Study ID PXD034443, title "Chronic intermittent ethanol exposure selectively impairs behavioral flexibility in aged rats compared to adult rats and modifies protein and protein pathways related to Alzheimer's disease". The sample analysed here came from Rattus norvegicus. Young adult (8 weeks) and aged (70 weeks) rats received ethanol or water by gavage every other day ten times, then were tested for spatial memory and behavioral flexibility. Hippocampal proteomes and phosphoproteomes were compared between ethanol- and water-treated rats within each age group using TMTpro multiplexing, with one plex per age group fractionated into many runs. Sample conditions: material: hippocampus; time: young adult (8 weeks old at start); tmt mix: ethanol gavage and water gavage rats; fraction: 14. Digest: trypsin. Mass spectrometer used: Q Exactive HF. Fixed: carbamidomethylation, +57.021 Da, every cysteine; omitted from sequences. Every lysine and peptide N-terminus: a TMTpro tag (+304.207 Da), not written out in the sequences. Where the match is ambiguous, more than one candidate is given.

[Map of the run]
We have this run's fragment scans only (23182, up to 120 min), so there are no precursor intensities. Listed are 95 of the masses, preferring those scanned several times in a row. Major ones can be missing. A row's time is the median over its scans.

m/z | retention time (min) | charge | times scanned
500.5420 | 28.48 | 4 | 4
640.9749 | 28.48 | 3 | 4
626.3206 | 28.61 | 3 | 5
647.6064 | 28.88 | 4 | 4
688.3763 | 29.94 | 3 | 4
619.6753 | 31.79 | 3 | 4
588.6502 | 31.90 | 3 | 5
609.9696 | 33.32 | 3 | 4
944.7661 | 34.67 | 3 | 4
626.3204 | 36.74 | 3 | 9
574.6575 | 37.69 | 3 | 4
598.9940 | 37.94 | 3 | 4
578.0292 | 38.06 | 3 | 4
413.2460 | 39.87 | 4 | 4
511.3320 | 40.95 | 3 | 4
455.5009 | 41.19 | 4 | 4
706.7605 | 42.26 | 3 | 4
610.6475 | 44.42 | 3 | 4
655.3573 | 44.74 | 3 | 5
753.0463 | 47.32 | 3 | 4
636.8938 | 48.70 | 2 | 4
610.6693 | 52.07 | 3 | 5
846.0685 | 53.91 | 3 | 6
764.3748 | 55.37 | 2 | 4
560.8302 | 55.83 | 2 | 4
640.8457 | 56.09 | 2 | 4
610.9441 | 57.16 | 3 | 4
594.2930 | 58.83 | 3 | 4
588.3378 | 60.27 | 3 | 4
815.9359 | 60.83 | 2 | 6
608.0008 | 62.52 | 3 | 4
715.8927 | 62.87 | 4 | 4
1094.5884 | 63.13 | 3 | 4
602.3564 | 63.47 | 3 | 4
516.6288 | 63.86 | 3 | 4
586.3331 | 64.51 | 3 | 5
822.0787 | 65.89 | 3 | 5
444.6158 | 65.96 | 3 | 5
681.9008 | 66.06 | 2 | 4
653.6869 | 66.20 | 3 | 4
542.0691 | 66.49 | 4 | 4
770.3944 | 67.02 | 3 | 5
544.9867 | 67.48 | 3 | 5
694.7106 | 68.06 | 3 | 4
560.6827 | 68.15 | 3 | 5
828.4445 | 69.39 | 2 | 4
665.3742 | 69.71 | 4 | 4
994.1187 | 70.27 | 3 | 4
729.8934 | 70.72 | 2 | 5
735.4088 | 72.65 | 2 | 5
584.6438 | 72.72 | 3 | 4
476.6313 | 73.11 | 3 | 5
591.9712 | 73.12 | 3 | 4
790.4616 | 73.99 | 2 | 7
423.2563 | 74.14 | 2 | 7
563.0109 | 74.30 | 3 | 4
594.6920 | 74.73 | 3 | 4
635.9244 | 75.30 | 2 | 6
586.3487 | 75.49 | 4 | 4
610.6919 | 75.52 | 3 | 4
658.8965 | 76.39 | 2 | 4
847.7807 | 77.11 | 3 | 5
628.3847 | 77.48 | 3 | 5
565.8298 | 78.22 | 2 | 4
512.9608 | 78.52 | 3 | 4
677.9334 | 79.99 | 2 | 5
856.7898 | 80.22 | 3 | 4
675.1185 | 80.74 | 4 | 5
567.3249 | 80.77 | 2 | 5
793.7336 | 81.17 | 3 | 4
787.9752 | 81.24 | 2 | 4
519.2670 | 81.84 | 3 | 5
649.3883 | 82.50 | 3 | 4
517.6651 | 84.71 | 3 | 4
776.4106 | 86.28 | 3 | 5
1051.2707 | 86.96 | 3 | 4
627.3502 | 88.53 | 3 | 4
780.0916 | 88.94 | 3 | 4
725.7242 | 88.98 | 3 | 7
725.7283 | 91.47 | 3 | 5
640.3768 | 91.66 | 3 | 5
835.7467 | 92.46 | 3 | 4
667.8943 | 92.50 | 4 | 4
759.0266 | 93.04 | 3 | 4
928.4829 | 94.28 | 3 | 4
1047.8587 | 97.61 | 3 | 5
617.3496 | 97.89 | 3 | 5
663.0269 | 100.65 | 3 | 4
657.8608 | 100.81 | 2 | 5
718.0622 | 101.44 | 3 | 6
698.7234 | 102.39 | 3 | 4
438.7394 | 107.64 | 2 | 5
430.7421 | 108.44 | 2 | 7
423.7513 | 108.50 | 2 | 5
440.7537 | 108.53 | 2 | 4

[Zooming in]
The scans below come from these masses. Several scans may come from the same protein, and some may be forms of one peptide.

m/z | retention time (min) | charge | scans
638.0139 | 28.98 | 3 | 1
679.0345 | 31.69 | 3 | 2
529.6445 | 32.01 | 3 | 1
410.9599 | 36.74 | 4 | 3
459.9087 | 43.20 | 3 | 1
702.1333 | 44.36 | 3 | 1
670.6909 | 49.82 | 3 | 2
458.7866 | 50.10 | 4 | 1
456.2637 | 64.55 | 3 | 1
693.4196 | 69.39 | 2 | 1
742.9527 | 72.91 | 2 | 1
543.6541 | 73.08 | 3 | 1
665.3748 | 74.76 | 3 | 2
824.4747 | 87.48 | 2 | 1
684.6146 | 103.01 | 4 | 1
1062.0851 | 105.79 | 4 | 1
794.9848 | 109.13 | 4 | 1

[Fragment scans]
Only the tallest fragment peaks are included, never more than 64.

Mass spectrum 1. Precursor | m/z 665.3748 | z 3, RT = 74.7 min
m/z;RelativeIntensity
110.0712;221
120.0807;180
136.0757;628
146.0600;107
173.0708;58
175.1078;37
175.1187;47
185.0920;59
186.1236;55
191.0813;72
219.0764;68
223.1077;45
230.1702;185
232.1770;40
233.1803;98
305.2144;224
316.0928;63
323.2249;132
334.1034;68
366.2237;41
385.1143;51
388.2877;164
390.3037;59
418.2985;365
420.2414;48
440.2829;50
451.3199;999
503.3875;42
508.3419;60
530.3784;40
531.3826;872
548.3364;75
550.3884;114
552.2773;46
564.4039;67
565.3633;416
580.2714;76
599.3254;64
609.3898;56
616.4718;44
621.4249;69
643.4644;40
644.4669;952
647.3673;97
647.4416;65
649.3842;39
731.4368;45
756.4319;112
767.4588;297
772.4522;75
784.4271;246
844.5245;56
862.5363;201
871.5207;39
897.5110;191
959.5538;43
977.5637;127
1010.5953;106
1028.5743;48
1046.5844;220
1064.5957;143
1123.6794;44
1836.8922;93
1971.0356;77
Best candidate: LIIW(+31.99)DSYTTNK
Certainty: fairly confident, 90%
Other candidates: nothing close
Peaks accounted for:
451.32 y(1)+
644.47 b(3)+
531.38 b(2)+
136.08 imm Y
565.36 y(2)+
418.30 b(1)+
767.46 y(4)+
305.21 cleaved tag
1046.58 b(6)-H2O+
862.54 b(4)+
1064.60 b(6)+
977.56 b(5)+
548.34 y(2)-NH3+
334.10 int(W(+31.99)D)
390.30 a(1)+
844.52 b(4)-H2O+
616.47 a(3)+
959.55 b(5)-H2O+
503.39 a(2)+
649.38 y(3)-NH3+

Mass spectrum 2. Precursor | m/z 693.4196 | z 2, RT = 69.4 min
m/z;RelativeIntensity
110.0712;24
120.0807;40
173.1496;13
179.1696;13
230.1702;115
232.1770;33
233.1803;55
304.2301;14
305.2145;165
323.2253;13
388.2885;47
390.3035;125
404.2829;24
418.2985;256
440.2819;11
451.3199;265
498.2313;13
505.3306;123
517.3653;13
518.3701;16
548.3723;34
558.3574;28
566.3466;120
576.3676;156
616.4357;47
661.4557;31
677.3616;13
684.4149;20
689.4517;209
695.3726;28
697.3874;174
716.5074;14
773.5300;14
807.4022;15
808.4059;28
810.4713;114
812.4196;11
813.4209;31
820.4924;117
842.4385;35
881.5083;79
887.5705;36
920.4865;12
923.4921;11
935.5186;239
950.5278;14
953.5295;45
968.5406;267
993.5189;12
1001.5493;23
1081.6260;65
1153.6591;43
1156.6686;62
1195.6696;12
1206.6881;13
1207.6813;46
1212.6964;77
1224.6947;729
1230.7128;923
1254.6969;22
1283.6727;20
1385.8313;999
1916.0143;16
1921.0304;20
Best candidate: ISALMDK
Certainty: confident, 99%
Other candidates: nothing close
Peaks accounted for:
1385.83 p+
968.54 y(6)+
451.32 y(1)+
418.30 b(1)+
935.52 b(6)+
689.45 b(4)+
697.39 y(3)+
305.21 cleaved tag
576.37 b(3)+
390.30 a(1)+
505.33 b(2)+
566.35 y(2)+
820.49 b(5)+
810.47 y(4)+
881.51 y(5)+
548.37 a(3)+
661.46 a(4)+
558.36 b(3)-H2O+
684.41 p-H2O++
950.53 y(6)-H2O+

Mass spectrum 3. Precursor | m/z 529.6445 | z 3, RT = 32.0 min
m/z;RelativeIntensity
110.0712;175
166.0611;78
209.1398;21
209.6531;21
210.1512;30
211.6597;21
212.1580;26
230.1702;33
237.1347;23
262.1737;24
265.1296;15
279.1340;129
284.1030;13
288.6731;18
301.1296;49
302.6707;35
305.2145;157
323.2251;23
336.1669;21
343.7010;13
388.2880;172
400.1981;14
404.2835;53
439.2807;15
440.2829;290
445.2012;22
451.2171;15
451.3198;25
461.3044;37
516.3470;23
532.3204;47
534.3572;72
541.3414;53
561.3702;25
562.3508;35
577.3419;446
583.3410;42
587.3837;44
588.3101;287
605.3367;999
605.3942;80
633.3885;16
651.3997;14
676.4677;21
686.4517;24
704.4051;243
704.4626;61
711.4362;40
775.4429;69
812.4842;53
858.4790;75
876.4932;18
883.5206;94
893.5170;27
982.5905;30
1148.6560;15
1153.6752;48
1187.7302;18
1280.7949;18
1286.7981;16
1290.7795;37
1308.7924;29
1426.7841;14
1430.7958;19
Best candidate: YHVATKPY
Certainty: confident, 98%
Other candidates: nothing close
Peaks accounted for:
605.34 b(2)+
577.34 a(2)+
440.28 a(1)+
704.41 b(3)+
110.07 imm H
305.21 cleaved tag
279.13 y(2)+
883.52 y(5)+
605.39 int(ATK)
858.48 b(5)-H2O+
534.36 int(TK)
775.44 b(4)+
704.46 int(VATK)
812.48 y(4)+
587.38 int(ATK-H2O)
711.44 y(3)+
1290.78 b(6)-H2O+
982.59 y(6)+
1308.79 b(6)+
237.13 int(HV)
516.35 int(TK-H2O)
209.14 int(HV-CO)
876.49 b(5)+
1280.79 a(6)+
343.70 b(3)-H2O++

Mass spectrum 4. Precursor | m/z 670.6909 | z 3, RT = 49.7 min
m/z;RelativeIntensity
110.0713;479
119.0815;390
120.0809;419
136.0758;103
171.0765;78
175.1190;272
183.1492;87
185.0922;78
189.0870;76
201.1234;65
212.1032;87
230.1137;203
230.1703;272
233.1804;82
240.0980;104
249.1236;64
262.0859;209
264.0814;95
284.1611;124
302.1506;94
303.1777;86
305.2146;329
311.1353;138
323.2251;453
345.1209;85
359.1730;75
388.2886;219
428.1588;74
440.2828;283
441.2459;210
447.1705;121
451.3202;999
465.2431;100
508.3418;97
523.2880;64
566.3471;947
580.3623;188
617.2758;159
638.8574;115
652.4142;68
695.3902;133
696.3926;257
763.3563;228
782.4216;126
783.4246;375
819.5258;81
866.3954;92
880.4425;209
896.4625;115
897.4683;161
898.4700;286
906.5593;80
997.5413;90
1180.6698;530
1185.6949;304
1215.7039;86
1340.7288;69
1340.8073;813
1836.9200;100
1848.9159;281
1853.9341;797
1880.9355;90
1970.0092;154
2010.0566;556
Best candidate: ALREEAIQFSEEQR
Certainty: tentative, 55%
Other candidates: something unlisted [tentative, 45%]
Peaks accounted for:
2010.06 p+
323.23 b(3)++
120.08 imm F
305.21 cleaved tag
175.12 y(1)+
1215.70 b(8)+
303.18 y(2)+

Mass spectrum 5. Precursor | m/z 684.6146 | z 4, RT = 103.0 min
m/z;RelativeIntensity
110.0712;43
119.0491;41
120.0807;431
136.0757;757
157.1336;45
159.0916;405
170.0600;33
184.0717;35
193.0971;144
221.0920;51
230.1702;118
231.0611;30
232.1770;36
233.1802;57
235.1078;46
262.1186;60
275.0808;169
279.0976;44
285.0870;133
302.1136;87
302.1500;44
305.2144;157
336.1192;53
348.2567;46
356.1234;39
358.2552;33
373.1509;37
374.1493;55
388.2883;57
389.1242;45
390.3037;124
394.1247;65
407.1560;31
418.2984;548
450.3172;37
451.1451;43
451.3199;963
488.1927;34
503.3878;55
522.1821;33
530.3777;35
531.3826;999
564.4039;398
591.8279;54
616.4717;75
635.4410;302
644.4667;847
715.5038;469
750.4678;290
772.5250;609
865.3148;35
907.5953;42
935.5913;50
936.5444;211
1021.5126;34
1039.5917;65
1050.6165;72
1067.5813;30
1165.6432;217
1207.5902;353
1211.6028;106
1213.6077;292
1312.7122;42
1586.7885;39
Best candidate: LLLAGYDDFNCNVWDALK
Certainty: confident, 99%
Other candidates: nothing close
Peaks accounted for:
531.38 b(2)+
451.32 y(1)+
644.47 b(3)+
136.08 imm Y
772.53 b(5)+
418.30 b(1)+
715.50 b(4)+
120.08 imm F
159.09 imm W
564.40 y(2)+
635.44 y(3)+
750.47 y(4)+
1165.64 b(8)+
936.54 y(5)+
275.08 int(NC)
305.21 cleaved tag
193.10 int(GY-CO)
390.30 a(1)+
302.11 int(WD)
616.47 a(3)+
1050.62 b(7)+
394.12 int(YDD)
262.12 int(FN)
503.39 a(2)+
374.15 int(CNV)
336.12 int(GYD)
221.09 int(GY)
935.59 b(6)+
389.12 int(NCN)
279.10 int(YD)
451.15 int(GYDD)
907.60 a(6)+
1312.71 b(9)+
1586.79 b(11)+
373.15 int(WDA)
488.19 int(NCNV)
407.16 int(AGYD)
231.06 int(DD)

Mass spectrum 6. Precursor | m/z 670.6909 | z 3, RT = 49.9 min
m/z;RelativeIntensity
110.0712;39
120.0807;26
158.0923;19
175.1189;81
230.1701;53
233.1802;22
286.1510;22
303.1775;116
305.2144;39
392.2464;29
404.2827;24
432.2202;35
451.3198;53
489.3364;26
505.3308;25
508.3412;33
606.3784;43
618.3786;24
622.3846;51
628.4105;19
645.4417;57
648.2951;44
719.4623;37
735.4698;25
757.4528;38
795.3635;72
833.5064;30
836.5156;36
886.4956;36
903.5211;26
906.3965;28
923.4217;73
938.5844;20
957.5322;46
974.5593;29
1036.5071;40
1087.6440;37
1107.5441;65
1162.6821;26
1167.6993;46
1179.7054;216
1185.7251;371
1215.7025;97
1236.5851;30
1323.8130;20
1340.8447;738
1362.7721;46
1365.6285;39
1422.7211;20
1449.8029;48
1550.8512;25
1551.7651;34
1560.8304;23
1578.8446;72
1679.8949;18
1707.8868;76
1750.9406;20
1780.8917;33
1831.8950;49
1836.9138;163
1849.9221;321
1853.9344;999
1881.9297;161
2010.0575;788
Best candidate: ALREEAIQFSEEQR
Certainty: confident, 99%
Other candidates: nothing close
Peaks accounted for:
2010.06 p+
303.18 y(2)+
1215.70 b(8)+
175.12 y(1)+
1707.89 b(12)+
923.42 y(7)+
795.36 y(6)+
1578.84 b(11)+
1107.54 y(9)+
645.44 b(3)+
1449.80 b(10)+
1362.77 b(9)+
957.53 b(6)-NH3+
648.30 y(5)+
1036.51 y(8)+
305.21 cleaved tag
1365.63 y(11)+
757.45 b(4)-NH3+
1087.64 b(7)+
886.50 b(5)-NH3+
432.22 y(3)+
1236.59 y(10)+
974.56 b(6)+
906.40 y(7)-NH3+
489.34 b(2)+
120.08 imm F
903.52 b(5)+
1550.85 a(11)+
1560.83 b(11)-H2O+
286.15 y(2)-NH3+
628.41 b(3)-NH3+
158.09 y(1)-NH3+
1679.89 a(12)+

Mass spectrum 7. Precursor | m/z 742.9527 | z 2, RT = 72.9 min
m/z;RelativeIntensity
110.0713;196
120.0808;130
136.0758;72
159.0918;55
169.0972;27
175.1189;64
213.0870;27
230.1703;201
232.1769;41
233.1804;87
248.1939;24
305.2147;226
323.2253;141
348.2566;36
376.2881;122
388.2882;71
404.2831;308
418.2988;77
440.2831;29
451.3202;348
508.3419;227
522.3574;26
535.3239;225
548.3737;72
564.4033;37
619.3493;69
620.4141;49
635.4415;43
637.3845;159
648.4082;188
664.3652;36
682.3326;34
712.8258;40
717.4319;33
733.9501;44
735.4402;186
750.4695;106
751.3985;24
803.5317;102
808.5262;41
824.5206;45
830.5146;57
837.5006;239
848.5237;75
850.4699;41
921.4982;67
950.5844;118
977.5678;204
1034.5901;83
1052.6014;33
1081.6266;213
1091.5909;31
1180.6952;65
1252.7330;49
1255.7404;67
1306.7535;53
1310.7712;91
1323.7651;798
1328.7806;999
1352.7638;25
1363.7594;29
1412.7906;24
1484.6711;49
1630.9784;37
Best candidate: VMLSLEGK
Certainty: confident, 99%
Other candidates: nothing close
Peaks accounted for:
451.32 y(1)+
404.28 b(1)+
837.50 y(5)+
508.34 y(2)+
305.21 cleaved tag
535.32 b(2)+
1081.63 y(7)+
977.57 b(6)+
648.41 b(3)+
735.44 b(4)+
637.38 y(3)+
376.29 a(1)+
950.58 y(6)+
750.47 y(4)+
1034.59 b(7)+
848.52 b(5)+
830.51 b(5)-H2O+
620.41 a(3)+
733.95 p-H2O++
717.43 b(4)-H2O+

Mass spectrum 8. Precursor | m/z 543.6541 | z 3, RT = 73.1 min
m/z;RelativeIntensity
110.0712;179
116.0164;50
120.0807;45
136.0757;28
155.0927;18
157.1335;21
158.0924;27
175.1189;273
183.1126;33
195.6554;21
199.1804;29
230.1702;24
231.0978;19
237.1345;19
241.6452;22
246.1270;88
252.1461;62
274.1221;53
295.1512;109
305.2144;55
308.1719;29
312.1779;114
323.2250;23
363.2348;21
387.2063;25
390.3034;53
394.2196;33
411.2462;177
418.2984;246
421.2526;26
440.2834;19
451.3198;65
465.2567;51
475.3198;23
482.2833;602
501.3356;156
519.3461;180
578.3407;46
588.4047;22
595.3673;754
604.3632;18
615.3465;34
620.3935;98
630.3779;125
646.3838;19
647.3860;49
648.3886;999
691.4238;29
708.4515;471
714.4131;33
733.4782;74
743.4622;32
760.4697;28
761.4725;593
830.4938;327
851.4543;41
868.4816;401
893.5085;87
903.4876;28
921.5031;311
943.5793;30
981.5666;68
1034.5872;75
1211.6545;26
Best candidate: ITELCLLAVHR
Certainty: confident, 99%
Other candidates: nothing close
Peaks accounted for:
648.39 b(3)+
595.37 y(5)+
482.28 y(4)+
761.47 b(4)+
708.45 y(6)+
868.48 y(7)+
921.50 b(5)+
175.12 y(1)+
418.30 b(1)+
519.35 b(2)+
110.07 imm H
411.25 y(3)+
501.34 b(2)-H2O+
630.38 b(3)-H2O+
312.18 y(2)+
295.15 y(2)-NH3+
620.39 a(3)+
246.13 int(LC-CO)
893.51 a(5)+
1034.59 b(6)+
733.48 a(4)+
981.57 y(8)+
305.21 cleaved tag
274.12 int(LC)
390.30 a(1)+
465.26 y(4)-NH3+
578.34 y(5)-NH3+
851.45 y(7)-NH3+
394.22 y(3)-NH3+
743.46 b(4)-H2O+
691.42 y(6)-NH3+
308.17 int(AVH)
903.49 b(5)-H2O+
158.09 y(1)-NH3+
1211.65 y(10)+
421.25 int(LAVH)
387.21 int(LCL)
241.65 y(4)++
237.13 int(VH)
231.10 int(TE)

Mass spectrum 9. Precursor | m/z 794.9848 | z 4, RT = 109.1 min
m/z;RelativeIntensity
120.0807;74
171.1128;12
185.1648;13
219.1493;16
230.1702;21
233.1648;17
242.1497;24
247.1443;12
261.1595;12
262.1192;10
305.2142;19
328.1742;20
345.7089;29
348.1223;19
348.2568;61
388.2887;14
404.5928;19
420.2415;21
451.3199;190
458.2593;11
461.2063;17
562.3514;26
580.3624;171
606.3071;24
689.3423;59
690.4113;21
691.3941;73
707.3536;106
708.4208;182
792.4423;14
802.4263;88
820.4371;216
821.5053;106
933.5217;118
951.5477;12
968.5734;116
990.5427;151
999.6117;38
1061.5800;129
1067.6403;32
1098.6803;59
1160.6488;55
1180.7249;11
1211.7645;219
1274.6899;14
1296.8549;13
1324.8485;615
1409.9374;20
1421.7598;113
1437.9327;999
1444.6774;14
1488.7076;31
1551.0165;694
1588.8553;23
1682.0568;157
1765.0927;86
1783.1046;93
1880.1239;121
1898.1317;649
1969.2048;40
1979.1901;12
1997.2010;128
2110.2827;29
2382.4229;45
Best candidate: FKDVLLLLMTDVLVFLQEK
Certainty: confident, 99%
Other candidates: nothing close
Peaks accounted for:
1437.93 b(7)+
1551.02 b(8)+
1898.13 b(11)+
1324.85 b(6)+
1211.76 b(5)+
451.32 y(1)+
708.42 y(3)+
580.36 y(2)+
1682.06 b(9)+
1997.20 b(12)+
1880.12 b(11)-H2O+
968.57 y(5)+
821.51 y(4)+
1783.10 b(10)+
1765.09 b(10)-H2O+
120.08 imm F
691.39 y(3)-NH3+
1098.68 b(4)+
1969.20 a(12)+
999.61 b(3)+
1067.64 y(6)+
2110.28 b(13)+
345.71 y(3)-H2O++
562.35 y(2)-H2O+
242.15 int(LQ)
690.41 y(3)-H2O+
1409.94 a(7)+
348.12 int(MTD)
305.21 cleaved tag
461.21 int(LMTD)
233.16 int(FL-CO)
219.15 int(VF-CO)
1296.85 a(6)+
261.16 int(FL)
1979.19 b(12)-H2O+
247.14 int(VF)
951.55 y(5)-NH3+
1180.72 y(7)+

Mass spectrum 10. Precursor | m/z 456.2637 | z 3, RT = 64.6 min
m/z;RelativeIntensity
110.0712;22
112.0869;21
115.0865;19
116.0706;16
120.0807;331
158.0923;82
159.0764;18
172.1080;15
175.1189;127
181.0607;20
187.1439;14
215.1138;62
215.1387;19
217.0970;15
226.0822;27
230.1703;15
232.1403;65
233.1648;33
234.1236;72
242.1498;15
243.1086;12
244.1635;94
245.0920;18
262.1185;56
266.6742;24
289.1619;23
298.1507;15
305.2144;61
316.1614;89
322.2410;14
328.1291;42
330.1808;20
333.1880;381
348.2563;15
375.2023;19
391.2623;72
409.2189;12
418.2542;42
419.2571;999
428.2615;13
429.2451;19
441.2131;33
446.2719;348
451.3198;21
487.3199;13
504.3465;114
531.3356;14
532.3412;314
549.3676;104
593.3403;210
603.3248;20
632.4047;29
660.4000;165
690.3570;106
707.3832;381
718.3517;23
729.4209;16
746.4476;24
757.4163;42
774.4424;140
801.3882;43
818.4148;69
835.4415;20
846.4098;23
Best candidate: NLQNFITGR
Certainty: confident, 99%
Other candidates: nothing close
Peaks accounted for:
419.26 b(1)+
707.38 y(6)+
333.19 y(3)+
446.27 y(4)+
120.08 imm F
532.34 b(2)+
593.34 y(5)+
660.40 b(3)+
774.44 b(4)+
175.12 y(1)+
504.35 a(2)+
690.36 y(6)-NH3+
316.16 y(3)-NH3+
158.09 y(1)-NH3+
234.12 int(NF-CO)
391.26 a(1)+
818.41 y(7)-NH3+
232.14 y(2)+
215.11 y(2)-NH3+
305.21 cleaved tag
262.12 int(NF)
757.42 b(4)-NH3+
632.40 a(3)+
746.45 a(4)+
112.09 imm R-NH3
835.44 y(7)+
215.14 int(IT)
375.20 int(NFI)
429.25 y(4)-NH3+
159.08 int(TG)
242.15 int(LQ)
187.14 int(IT-CO)
428.26 y(4)-H2O+
409.22 y(7)-H2O++
243.11 int(QN)

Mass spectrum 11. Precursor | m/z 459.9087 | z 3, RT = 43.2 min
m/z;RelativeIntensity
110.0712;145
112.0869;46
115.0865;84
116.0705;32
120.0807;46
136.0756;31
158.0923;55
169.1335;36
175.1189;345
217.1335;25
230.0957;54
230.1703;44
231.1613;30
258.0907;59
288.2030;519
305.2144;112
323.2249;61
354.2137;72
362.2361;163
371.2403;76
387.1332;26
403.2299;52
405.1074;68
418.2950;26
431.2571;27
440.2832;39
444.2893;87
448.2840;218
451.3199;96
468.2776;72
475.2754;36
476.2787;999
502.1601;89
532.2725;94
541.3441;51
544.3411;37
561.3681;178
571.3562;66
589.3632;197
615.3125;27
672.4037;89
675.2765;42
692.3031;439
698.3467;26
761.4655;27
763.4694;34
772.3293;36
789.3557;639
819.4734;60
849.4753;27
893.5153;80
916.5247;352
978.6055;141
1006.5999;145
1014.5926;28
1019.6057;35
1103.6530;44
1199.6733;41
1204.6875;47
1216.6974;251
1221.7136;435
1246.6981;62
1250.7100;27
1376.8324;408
Best candidate: GNLPCEDLR
Certainty: confident, 99%
Other candidates: nothing close
Peaks accounted for:
476.28 b(2)+
789.36 y(6)+
288.20 y(2)+
692.30 y(5)+
175.12 y(1)+
448.28 a(2)+
589.36 b(3)+
561.37 a(3)+
362.24 b(1)+
305.21 cleaved tag
532.27 y(4)+
502.16 int(PCED)
405.11 int(CED)
571.36 b(3)-H2O+
258.09 int(PC)
158.09 y(1)-NH3+
230.10 int(PC-CO)
403.23 y(3)+
112.09 imm R-NH3
675.28 y(5)-NH3+
772.33 y(6)-NH3+
387.13 int(PCE)
Likely also present: RPFTSIPVR/3 at m/z 459.62, with y(3)+ 371.24, y(6)+ 672.40, y(7)+ 819.47, b(5)+ 893.52, y(8)+ 916.52, b(6)+ 1006.60, b(7)+ 1103.65

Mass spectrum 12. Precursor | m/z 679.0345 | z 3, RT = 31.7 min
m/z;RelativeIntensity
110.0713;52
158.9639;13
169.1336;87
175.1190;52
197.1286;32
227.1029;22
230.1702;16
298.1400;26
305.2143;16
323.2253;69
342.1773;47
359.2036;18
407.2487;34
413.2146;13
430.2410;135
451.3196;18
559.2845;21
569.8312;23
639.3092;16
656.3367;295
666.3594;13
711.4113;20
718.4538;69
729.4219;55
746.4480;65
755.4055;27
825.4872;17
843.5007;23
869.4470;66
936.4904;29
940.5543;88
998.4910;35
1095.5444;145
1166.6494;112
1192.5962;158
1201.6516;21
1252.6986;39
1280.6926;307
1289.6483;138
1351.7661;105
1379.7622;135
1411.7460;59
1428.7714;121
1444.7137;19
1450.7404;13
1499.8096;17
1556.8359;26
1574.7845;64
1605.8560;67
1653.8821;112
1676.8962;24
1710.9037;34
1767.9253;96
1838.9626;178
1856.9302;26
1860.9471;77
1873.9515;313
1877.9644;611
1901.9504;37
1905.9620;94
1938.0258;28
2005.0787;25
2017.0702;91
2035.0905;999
Best candidate: RPTSPPPENVPEAPSR
Certainty: confident, 99%
Other candidates: nothing close
Peaks accounted for:
2035.09 p+
1280.69 b(9)+
656.34 y(6)+
1192.60 y(11)+
1095.54 y(10)+
1289.65 y(12)+
430.24 y(4)+
1379.76 b(10)+
1166.65 b(8)+
1351.77 a(10)+
940.55 b(6)+
718.45 a(4)+
1605.86 b(12)+
869.45 y(8)+
746.45 b(4)+
1574.78 y(15)+
729.42 b(4)-NH3+
175.12 y(1)+
342.18 y(3)-NH3+
1252.70 a(9)+
998.49 y(9)+
755.41 y(7)+
298.14 int(PEA)
1676.90 b(13)+
843.50 b(5)+
559.28 y(5)+
359.20 y(3)+
825.49 b(5)-H2O+
639.31 y(6)-NH3+
305.21 cleaved tag
413.21 y(4)-NH3+

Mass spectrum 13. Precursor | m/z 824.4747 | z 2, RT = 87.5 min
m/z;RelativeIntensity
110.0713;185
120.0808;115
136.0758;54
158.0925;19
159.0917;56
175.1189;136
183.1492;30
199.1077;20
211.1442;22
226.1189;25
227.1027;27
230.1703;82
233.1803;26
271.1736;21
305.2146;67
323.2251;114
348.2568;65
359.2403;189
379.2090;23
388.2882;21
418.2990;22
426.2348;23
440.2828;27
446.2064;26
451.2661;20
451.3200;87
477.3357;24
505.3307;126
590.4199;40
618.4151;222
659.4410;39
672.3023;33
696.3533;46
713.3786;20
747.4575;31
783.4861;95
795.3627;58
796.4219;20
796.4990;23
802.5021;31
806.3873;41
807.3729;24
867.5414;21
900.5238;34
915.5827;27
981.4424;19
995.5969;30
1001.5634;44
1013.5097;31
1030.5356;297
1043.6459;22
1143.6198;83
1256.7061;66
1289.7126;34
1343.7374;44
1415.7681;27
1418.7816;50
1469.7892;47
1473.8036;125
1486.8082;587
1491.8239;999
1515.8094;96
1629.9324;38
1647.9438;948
Best candidate: SLLPSLQMDALR
Certainty: confident, 99%
Other candidates: nothing close
Peaks accounted for:
1647.94 p+
1030.54 y(9)+
618.42 b(3)+
359.24 y(3)+
175.12 y(1)+
505.33 b(2)+
1143.62 y(10)+
305.21 cleaved tag
1256.71 y(11)+
590.42 a(3)+
1289.71 b(9)+
672.30 int(PSLQMD)
802.50 b(5)+
1013.51 y(9)-NH3+
915.58 b(6)+
477.34 a(2)+
426.23 int(PSLQ)
1043.65 b(7)+
271.17 y(2)-NH3+
158.09 y(1)-NH3+

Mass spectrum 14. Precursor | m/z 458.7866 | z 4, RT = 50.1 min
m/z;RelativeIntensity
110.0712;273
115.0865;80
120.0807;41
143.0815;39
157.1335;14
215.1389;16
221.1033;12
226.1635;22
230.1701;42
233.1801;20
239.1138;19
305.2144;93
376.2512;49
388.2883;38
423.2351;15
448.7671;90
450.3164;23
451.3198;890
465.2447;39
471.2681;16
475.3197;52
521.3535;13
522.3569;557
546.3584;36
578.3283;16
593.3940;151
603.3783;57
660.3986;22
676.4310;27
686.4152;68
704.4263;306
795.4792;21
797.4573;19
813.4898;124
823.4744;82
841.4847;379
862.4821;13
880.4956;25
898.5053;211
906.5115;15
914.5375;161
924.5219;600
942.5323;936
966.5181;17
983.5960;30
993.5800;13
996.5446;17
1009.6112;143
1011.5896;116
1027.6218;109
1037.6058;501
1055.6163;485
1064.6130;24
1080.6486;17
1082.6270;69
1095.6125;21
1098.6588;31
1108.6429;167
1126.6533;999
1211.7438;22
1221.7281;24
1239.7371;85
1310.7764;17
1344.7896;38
Best candidate: AVAGTHTLALAAK
Certainty: confident, 99%
Other candidates: nothing close
Peaks accounted for:
1126.65 b(9)+
942.53 b(7)+
451.32 y(1)+
924.52 b(7)-H2O+
522.36 y(2)+
1037.61 b(8)-H2O+
1055.62 b(8)+
841.48 b(6)+
704.43 b(5)+
110.07 imm H
1108.64 b(9)-H2O+
914.54 a(7)+
593.39 y(3)+
813.49 a(6)+
1027.62 a(8)+
305.21 cleaved tag
1239.74 b(10)+
823.47 b(6)-H2O+
115.09 int(AA-CO)
686.42 b(5)-H2O+
603.38 b(4)+
475.32 b(2)+
376.25 b(1)+
143.08 int(AA)
546.36 b(3)+
1098.66 a(9)+
676.43 a(5)+
1221.73 b(10)-H2O+
1211.74 y(9)-H2O+
226.16 y(1)++
239.11 int(TH)
1310.78 b(11)+
215.14 int(TL)
423.24 int(HTLA)
221.10 int(TH-H2O)

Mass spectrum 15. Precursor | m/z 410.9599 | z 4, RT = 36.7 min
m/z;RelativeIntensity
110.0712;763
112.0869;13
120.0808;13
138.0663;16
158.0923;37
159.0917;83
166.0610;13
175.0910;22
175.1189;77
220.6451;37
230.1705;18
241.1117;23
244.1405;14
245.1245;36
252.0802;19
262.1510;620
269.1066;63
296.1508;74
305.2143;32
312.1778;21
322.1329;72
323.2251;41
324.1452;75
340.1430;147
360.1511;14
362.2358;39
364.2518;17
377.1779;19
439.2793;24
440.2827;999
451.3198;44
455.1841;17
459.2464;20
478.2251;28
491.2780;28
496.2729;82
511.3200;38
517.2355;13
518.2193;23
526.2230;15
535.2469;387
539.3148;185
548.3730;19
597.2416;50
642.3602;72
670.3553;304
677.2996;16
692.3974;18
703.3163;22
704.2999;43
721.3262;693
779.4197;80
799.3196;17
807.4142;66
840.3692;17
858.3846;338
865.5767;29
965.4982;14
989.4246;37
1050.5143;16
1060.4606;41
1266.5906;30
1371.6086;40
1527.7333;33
Best candidate: IYAMHWGTDSR
Certainty: confident, 99%
Other candidates: nothing close
Peaks accounted for:
110.07 imm H
721.33 y(6)+
262.15 y(2)+
535.25 y(5)+
858.38 y(7)+
340.14 int(AMH)
159.09 imm W
175.12 y(1)+
324.15 int(HW)
296.15 int(HW-CO)
269.11 int(MH)
704.30 y(6)-NH3+
1060.46 y(9)+
158.09 y(1)-NH3+
989.42 y(8)+
245.12 y(2)-NH3+
305.21 cleaved tag
478.23 y(4)+
518.22 y(5)-NH3+
241.11 int(MH-CO)
703.32 y(6)-H2O+
377.18 y(3)+
455.18 int(MHW)
840.37 y(7)-H2O+
526.22 int(AMHW)
360.15 y(3)-NH3+
244.14 y(2)-H2O+
517.24 y(5)-H2O+
112.09 imm R-NH3

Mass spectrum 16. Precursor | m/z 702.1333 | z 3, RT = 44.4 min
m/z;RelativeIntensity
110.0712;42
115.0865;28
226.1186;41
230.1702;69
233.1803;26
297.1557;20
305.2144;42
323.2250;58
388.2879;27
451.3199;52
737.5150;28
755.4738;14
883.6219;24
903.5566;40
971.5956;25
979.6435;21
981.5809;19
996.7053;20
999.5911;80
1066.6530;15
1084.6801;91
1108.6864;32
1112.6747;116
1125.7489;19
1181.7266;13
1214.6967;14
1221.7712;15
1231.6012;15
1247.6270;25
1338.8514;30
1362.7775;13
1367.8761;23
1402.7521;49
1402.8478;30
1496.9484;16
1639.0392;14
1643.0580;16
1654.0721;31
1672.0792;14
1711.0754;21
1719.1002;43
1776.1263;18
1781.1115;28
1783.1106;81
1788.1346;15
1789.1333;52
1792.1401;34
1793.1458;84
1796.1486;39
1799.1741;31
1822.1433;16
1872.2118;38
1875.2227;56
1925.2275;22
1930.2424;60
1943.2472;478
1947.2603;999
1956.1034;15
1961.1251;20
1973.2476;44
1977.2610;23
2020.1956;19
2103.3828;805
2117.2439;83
Best candidate: KLEEIKK
Certainty: leaning, 75%
Other candidates: KIEELKK [doubtful, 15%]
The sequence fits with Ile and with Leu.
Peaks accounted for (first sequence):
451.32 y(1)+
305.21 cleaved tag
1108.69 b(4)+
1654.07 b(6)+
737.52 b(1)+
883.62 y(2)+
1367.88 y(6)+
979.64 b(3)+
996.71 y(3)+
1125.75 y(4)+
1221.77 b(5)+

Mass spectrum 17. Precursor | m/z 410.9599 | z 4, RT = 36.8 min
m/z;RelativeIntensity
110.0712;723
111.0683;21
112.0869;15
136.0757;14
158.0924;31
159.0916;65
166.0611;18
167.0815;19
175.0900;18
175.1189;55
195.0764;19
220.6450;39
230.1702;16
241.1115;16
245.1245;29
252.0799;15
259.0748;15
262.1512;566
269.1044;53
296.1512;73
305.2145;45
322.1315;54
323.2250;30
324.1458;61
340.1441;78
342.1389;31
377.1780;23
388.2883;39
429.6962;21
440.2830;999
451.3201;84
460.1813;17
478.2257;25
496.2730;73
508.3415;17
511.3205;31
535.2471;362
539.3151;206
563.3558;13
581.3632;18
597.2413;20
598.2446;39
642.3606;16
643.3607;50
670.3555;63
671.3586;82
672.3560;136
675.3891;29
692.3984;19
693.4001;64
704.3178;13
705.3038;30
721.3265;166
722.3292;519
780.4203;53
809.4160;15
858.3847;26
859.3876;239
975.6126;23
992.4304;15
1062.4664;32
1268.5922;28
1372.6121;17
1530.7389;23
The same precursor as scan 15 and at about the same time. Shared peaks include scan 15's y(1)+, y(2)+, y(3)+, y(4)+, y(5)+, y(6)+ and y(7)+.
Best candidate: IYAMHWGTDSR
Certainty: confident, 99%
Other candidates: nothing close
Peaks accounted for:
110.07 imm H
262.15 y(2)+
535.25 y(5)+
721.33 y(6)+
340.14 int(AMH)
159.09 imm W
175.12 y(1)+
305.21 cleaved tag
158.09 y(1)-NH3+
245.12 y(2)-NH3+
858.38 y(7)+
478.23 y(4)+
377.18 y(3)+
429.70 y(7)++
581.36 b(2)+
460.18 int(WGTD)
112.09 imm R-NH3
136.08 imm Y
563.36 b(2)-H2O+

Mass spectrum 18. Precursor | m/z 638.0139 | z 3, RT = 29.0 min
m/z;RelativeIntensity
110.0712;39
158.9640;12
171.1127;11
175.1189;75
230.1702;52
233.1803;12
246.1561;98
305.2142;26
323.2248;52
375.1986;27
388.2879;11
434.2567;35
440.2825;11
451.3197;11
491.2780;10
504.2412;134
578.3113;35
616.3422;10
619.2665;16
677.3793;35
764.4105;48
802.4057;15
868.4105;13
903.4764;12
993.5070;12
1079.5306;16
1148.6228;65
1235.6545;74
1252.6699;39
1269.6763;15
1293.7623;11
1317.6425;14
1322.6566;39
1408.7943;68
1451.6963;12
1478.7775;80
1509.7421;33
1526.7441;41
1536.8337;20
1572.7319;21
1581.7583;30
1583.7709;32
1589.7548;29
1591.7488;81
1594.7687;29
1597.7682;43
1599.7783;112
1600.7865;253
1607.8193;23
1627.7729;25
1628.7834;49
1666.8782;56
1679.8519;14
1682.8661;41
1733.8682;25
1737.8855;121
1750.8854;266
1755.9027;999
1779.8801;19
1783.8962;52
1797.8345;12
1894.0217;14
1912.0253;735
Best candidate: EGSVSPKDEEAR
Certainty: confident, 99%
Other candidates: nothing close
Peaks accounted for:
1912.03 p+
504.24 y(4)+
246.16 y(2)+
1478.78 y(11)+
175.12 y(1)+
1235.65 y(8)+
1408.79 b(8)+
1148.62 y(7)+
1666.88 b(10)+
764.41 b(5)+
677.38 b(4)+
578.31 b(3)+
434.26 b(1)+
375.20 y(3)+
305.21 cleaved tag
619.27 y(5)+
903.48 int(PKDEE)
1293.76 b(7)+
491.28 b(2)+

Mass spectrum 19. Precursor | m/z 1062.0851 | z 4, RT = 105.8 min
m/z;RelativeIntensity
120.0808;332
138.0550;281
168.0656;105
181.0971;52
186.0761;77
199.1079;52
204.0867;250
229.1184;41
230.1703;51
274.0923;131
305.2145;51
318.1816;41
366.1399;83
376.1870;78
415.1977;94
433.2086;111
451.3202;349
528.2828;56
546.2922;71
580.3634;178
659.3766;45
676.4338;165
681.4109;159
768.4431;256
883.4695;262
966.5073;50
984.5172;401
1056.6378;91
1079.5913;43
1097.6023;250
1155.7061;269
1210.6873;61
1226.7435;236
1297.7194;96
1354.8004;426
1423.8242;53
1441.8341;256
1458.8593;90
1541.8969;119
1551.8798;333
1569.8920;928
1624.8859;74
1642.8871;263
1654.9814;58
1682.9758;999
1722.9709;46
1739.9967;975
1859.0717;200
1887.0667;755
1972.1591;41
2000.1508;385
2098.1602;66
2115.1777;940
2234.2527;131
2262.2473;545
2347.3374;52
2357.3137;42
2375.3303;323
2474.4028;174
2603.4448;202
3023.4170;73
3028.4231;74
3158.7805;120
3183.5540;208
Best candidate: KSTMVAQSQIGFIDFIVEPTFSLLTDSTEK
Certainty: confident, 99%
Other candidates: nothing close
Peaks accounted for:
1682.98 b(10)+
1740.00 b(11)+
2115.18 b(14)+
1569.89 b(9)+
1887.07 b(12)+
2262.25 b(15)+
1354.80 b(7)+
984.52 y(6)+
2000.15 b(13)+
451.32 y(1)+
1551.88 b(9)-H2O+
120.08 imm F
2375.33 b(16)+
1155.71 b(5)+
1642.89 y(12)+
883.47 y(5)+
768.44 y(4)+
1441.83 b(8)+
1097.60 y(7)+
1226.74 b(6)+
2603.44 b(18)+
1859.07 a(12)+
580.36 y(2)+
2474.40 b(17)+
681.41 y(3)+
2234.25 a(15)+
1541.90 a(9)+
433.21 int(GFID)
1297.72 y(9)+
1056.64 b(4)+
376.19 int(FID)
1624.89 y(12)-H2O+
546.29 int(PTFSL)
2098.16 b(14)-NH3+
1210.69 y(8)+
1654.98 a(10)+
1423.82 b(8)-H2O+
181.10 int(PT-H2O)
2347.34 a(16)+
199.11 int(PT)
305.21 cleaved tag
966.51 y(6)-H2O+
1722.97 b(11)-NH3+
659.38 int(PTFSLL)
1079.59 y(7)-H2O+
2357.31 b(16)-H2O+
229.12 int(ID)
1972.16 a(13)+
318.18 int(IGF)

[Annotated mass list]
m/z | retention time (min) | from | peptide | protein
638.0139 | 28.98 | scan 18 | EGSVSPKDEEAR | Tmx4
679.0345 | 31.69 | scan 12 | RPTSPPPENVPEAPSR | Trex1
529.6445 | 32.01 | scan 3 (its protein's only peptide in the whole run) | YHVATKPY | Ndufb6 (rests on one peptide)
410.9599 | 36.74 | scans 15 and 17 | IYAMHWGTDSR | Gnb1 (or a close relative)
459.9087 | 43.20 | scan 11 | GNLPCEDLR | Cnksr2
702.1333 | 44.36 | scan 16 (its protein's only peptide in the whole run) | KLEEIKK (I or L uncertain) | Cep41 (rests on one peptide)
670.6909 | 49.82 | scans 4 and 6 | ALREEAIQFSEEQR | Xrcc5
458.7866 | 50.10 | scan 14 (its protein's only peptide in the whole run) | AVAGTHTLALAAK | Eif2b2 (rests on one peptide)
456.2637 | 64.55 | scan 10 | NLQNFITGR | Cnksr2
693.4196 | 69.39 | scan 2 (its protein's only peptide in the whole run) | ISALMDK | Chmp1b (rests on one peptide)
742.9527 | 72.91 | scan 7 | VMLSLEGK | Xrcc5
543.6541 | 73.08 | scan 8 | ITELCLLAVHR | Trex1
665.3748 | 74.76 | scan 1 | LIIW(+31.99)DSYTTNK | Gnb1 (or a close relative)
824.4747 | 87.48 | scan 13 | SLLPSLQMDALR | Cnksr2
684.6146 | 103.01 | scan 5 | LLLAGYDDFNCNVWDALK | Gnb1
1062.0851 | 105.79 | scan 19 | KSTMVAQSQIGFIDFIVEPTFSLLTDSTEK | Pde1a
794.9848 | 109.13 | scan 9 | FKDVLLLLMTDVLVFLQEK | Arhgef2

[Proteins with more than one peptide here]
- Scans 1, 5, 15 and 17: 3 peptides of Guanine nucleotide-binding protein G(I)/G(S)/G(T) subunit beta-1 (Gnb1, P54311). These scans cover residues 58-68, 79-89 and 284-301 of its 340 residues. 2 of the peptides could also come from a close relative.
- Scans 6 and 7: 2 peptides of X-ray repair cross complementing 5 (Xrcc5, A0ABK0LB79). These scans cover residues 355-362 and 786-799 of its 876 residues. Scan 4 may belong here too.
- Scans 8 and 12: 2 peptides of exodeoxyribonuclease III (Trex1, F7F432). These scans cover residues 31-41 and 271-286 of its 316 residues.
- Scans 10, 11 and 13: 3 peptides of Connector enhancer of kinase suppressor of ras 2 (Cnksr2, Q9Z1T4). These scans cover residues 98-106, 368-376 and 510-521 of its 1032 residues.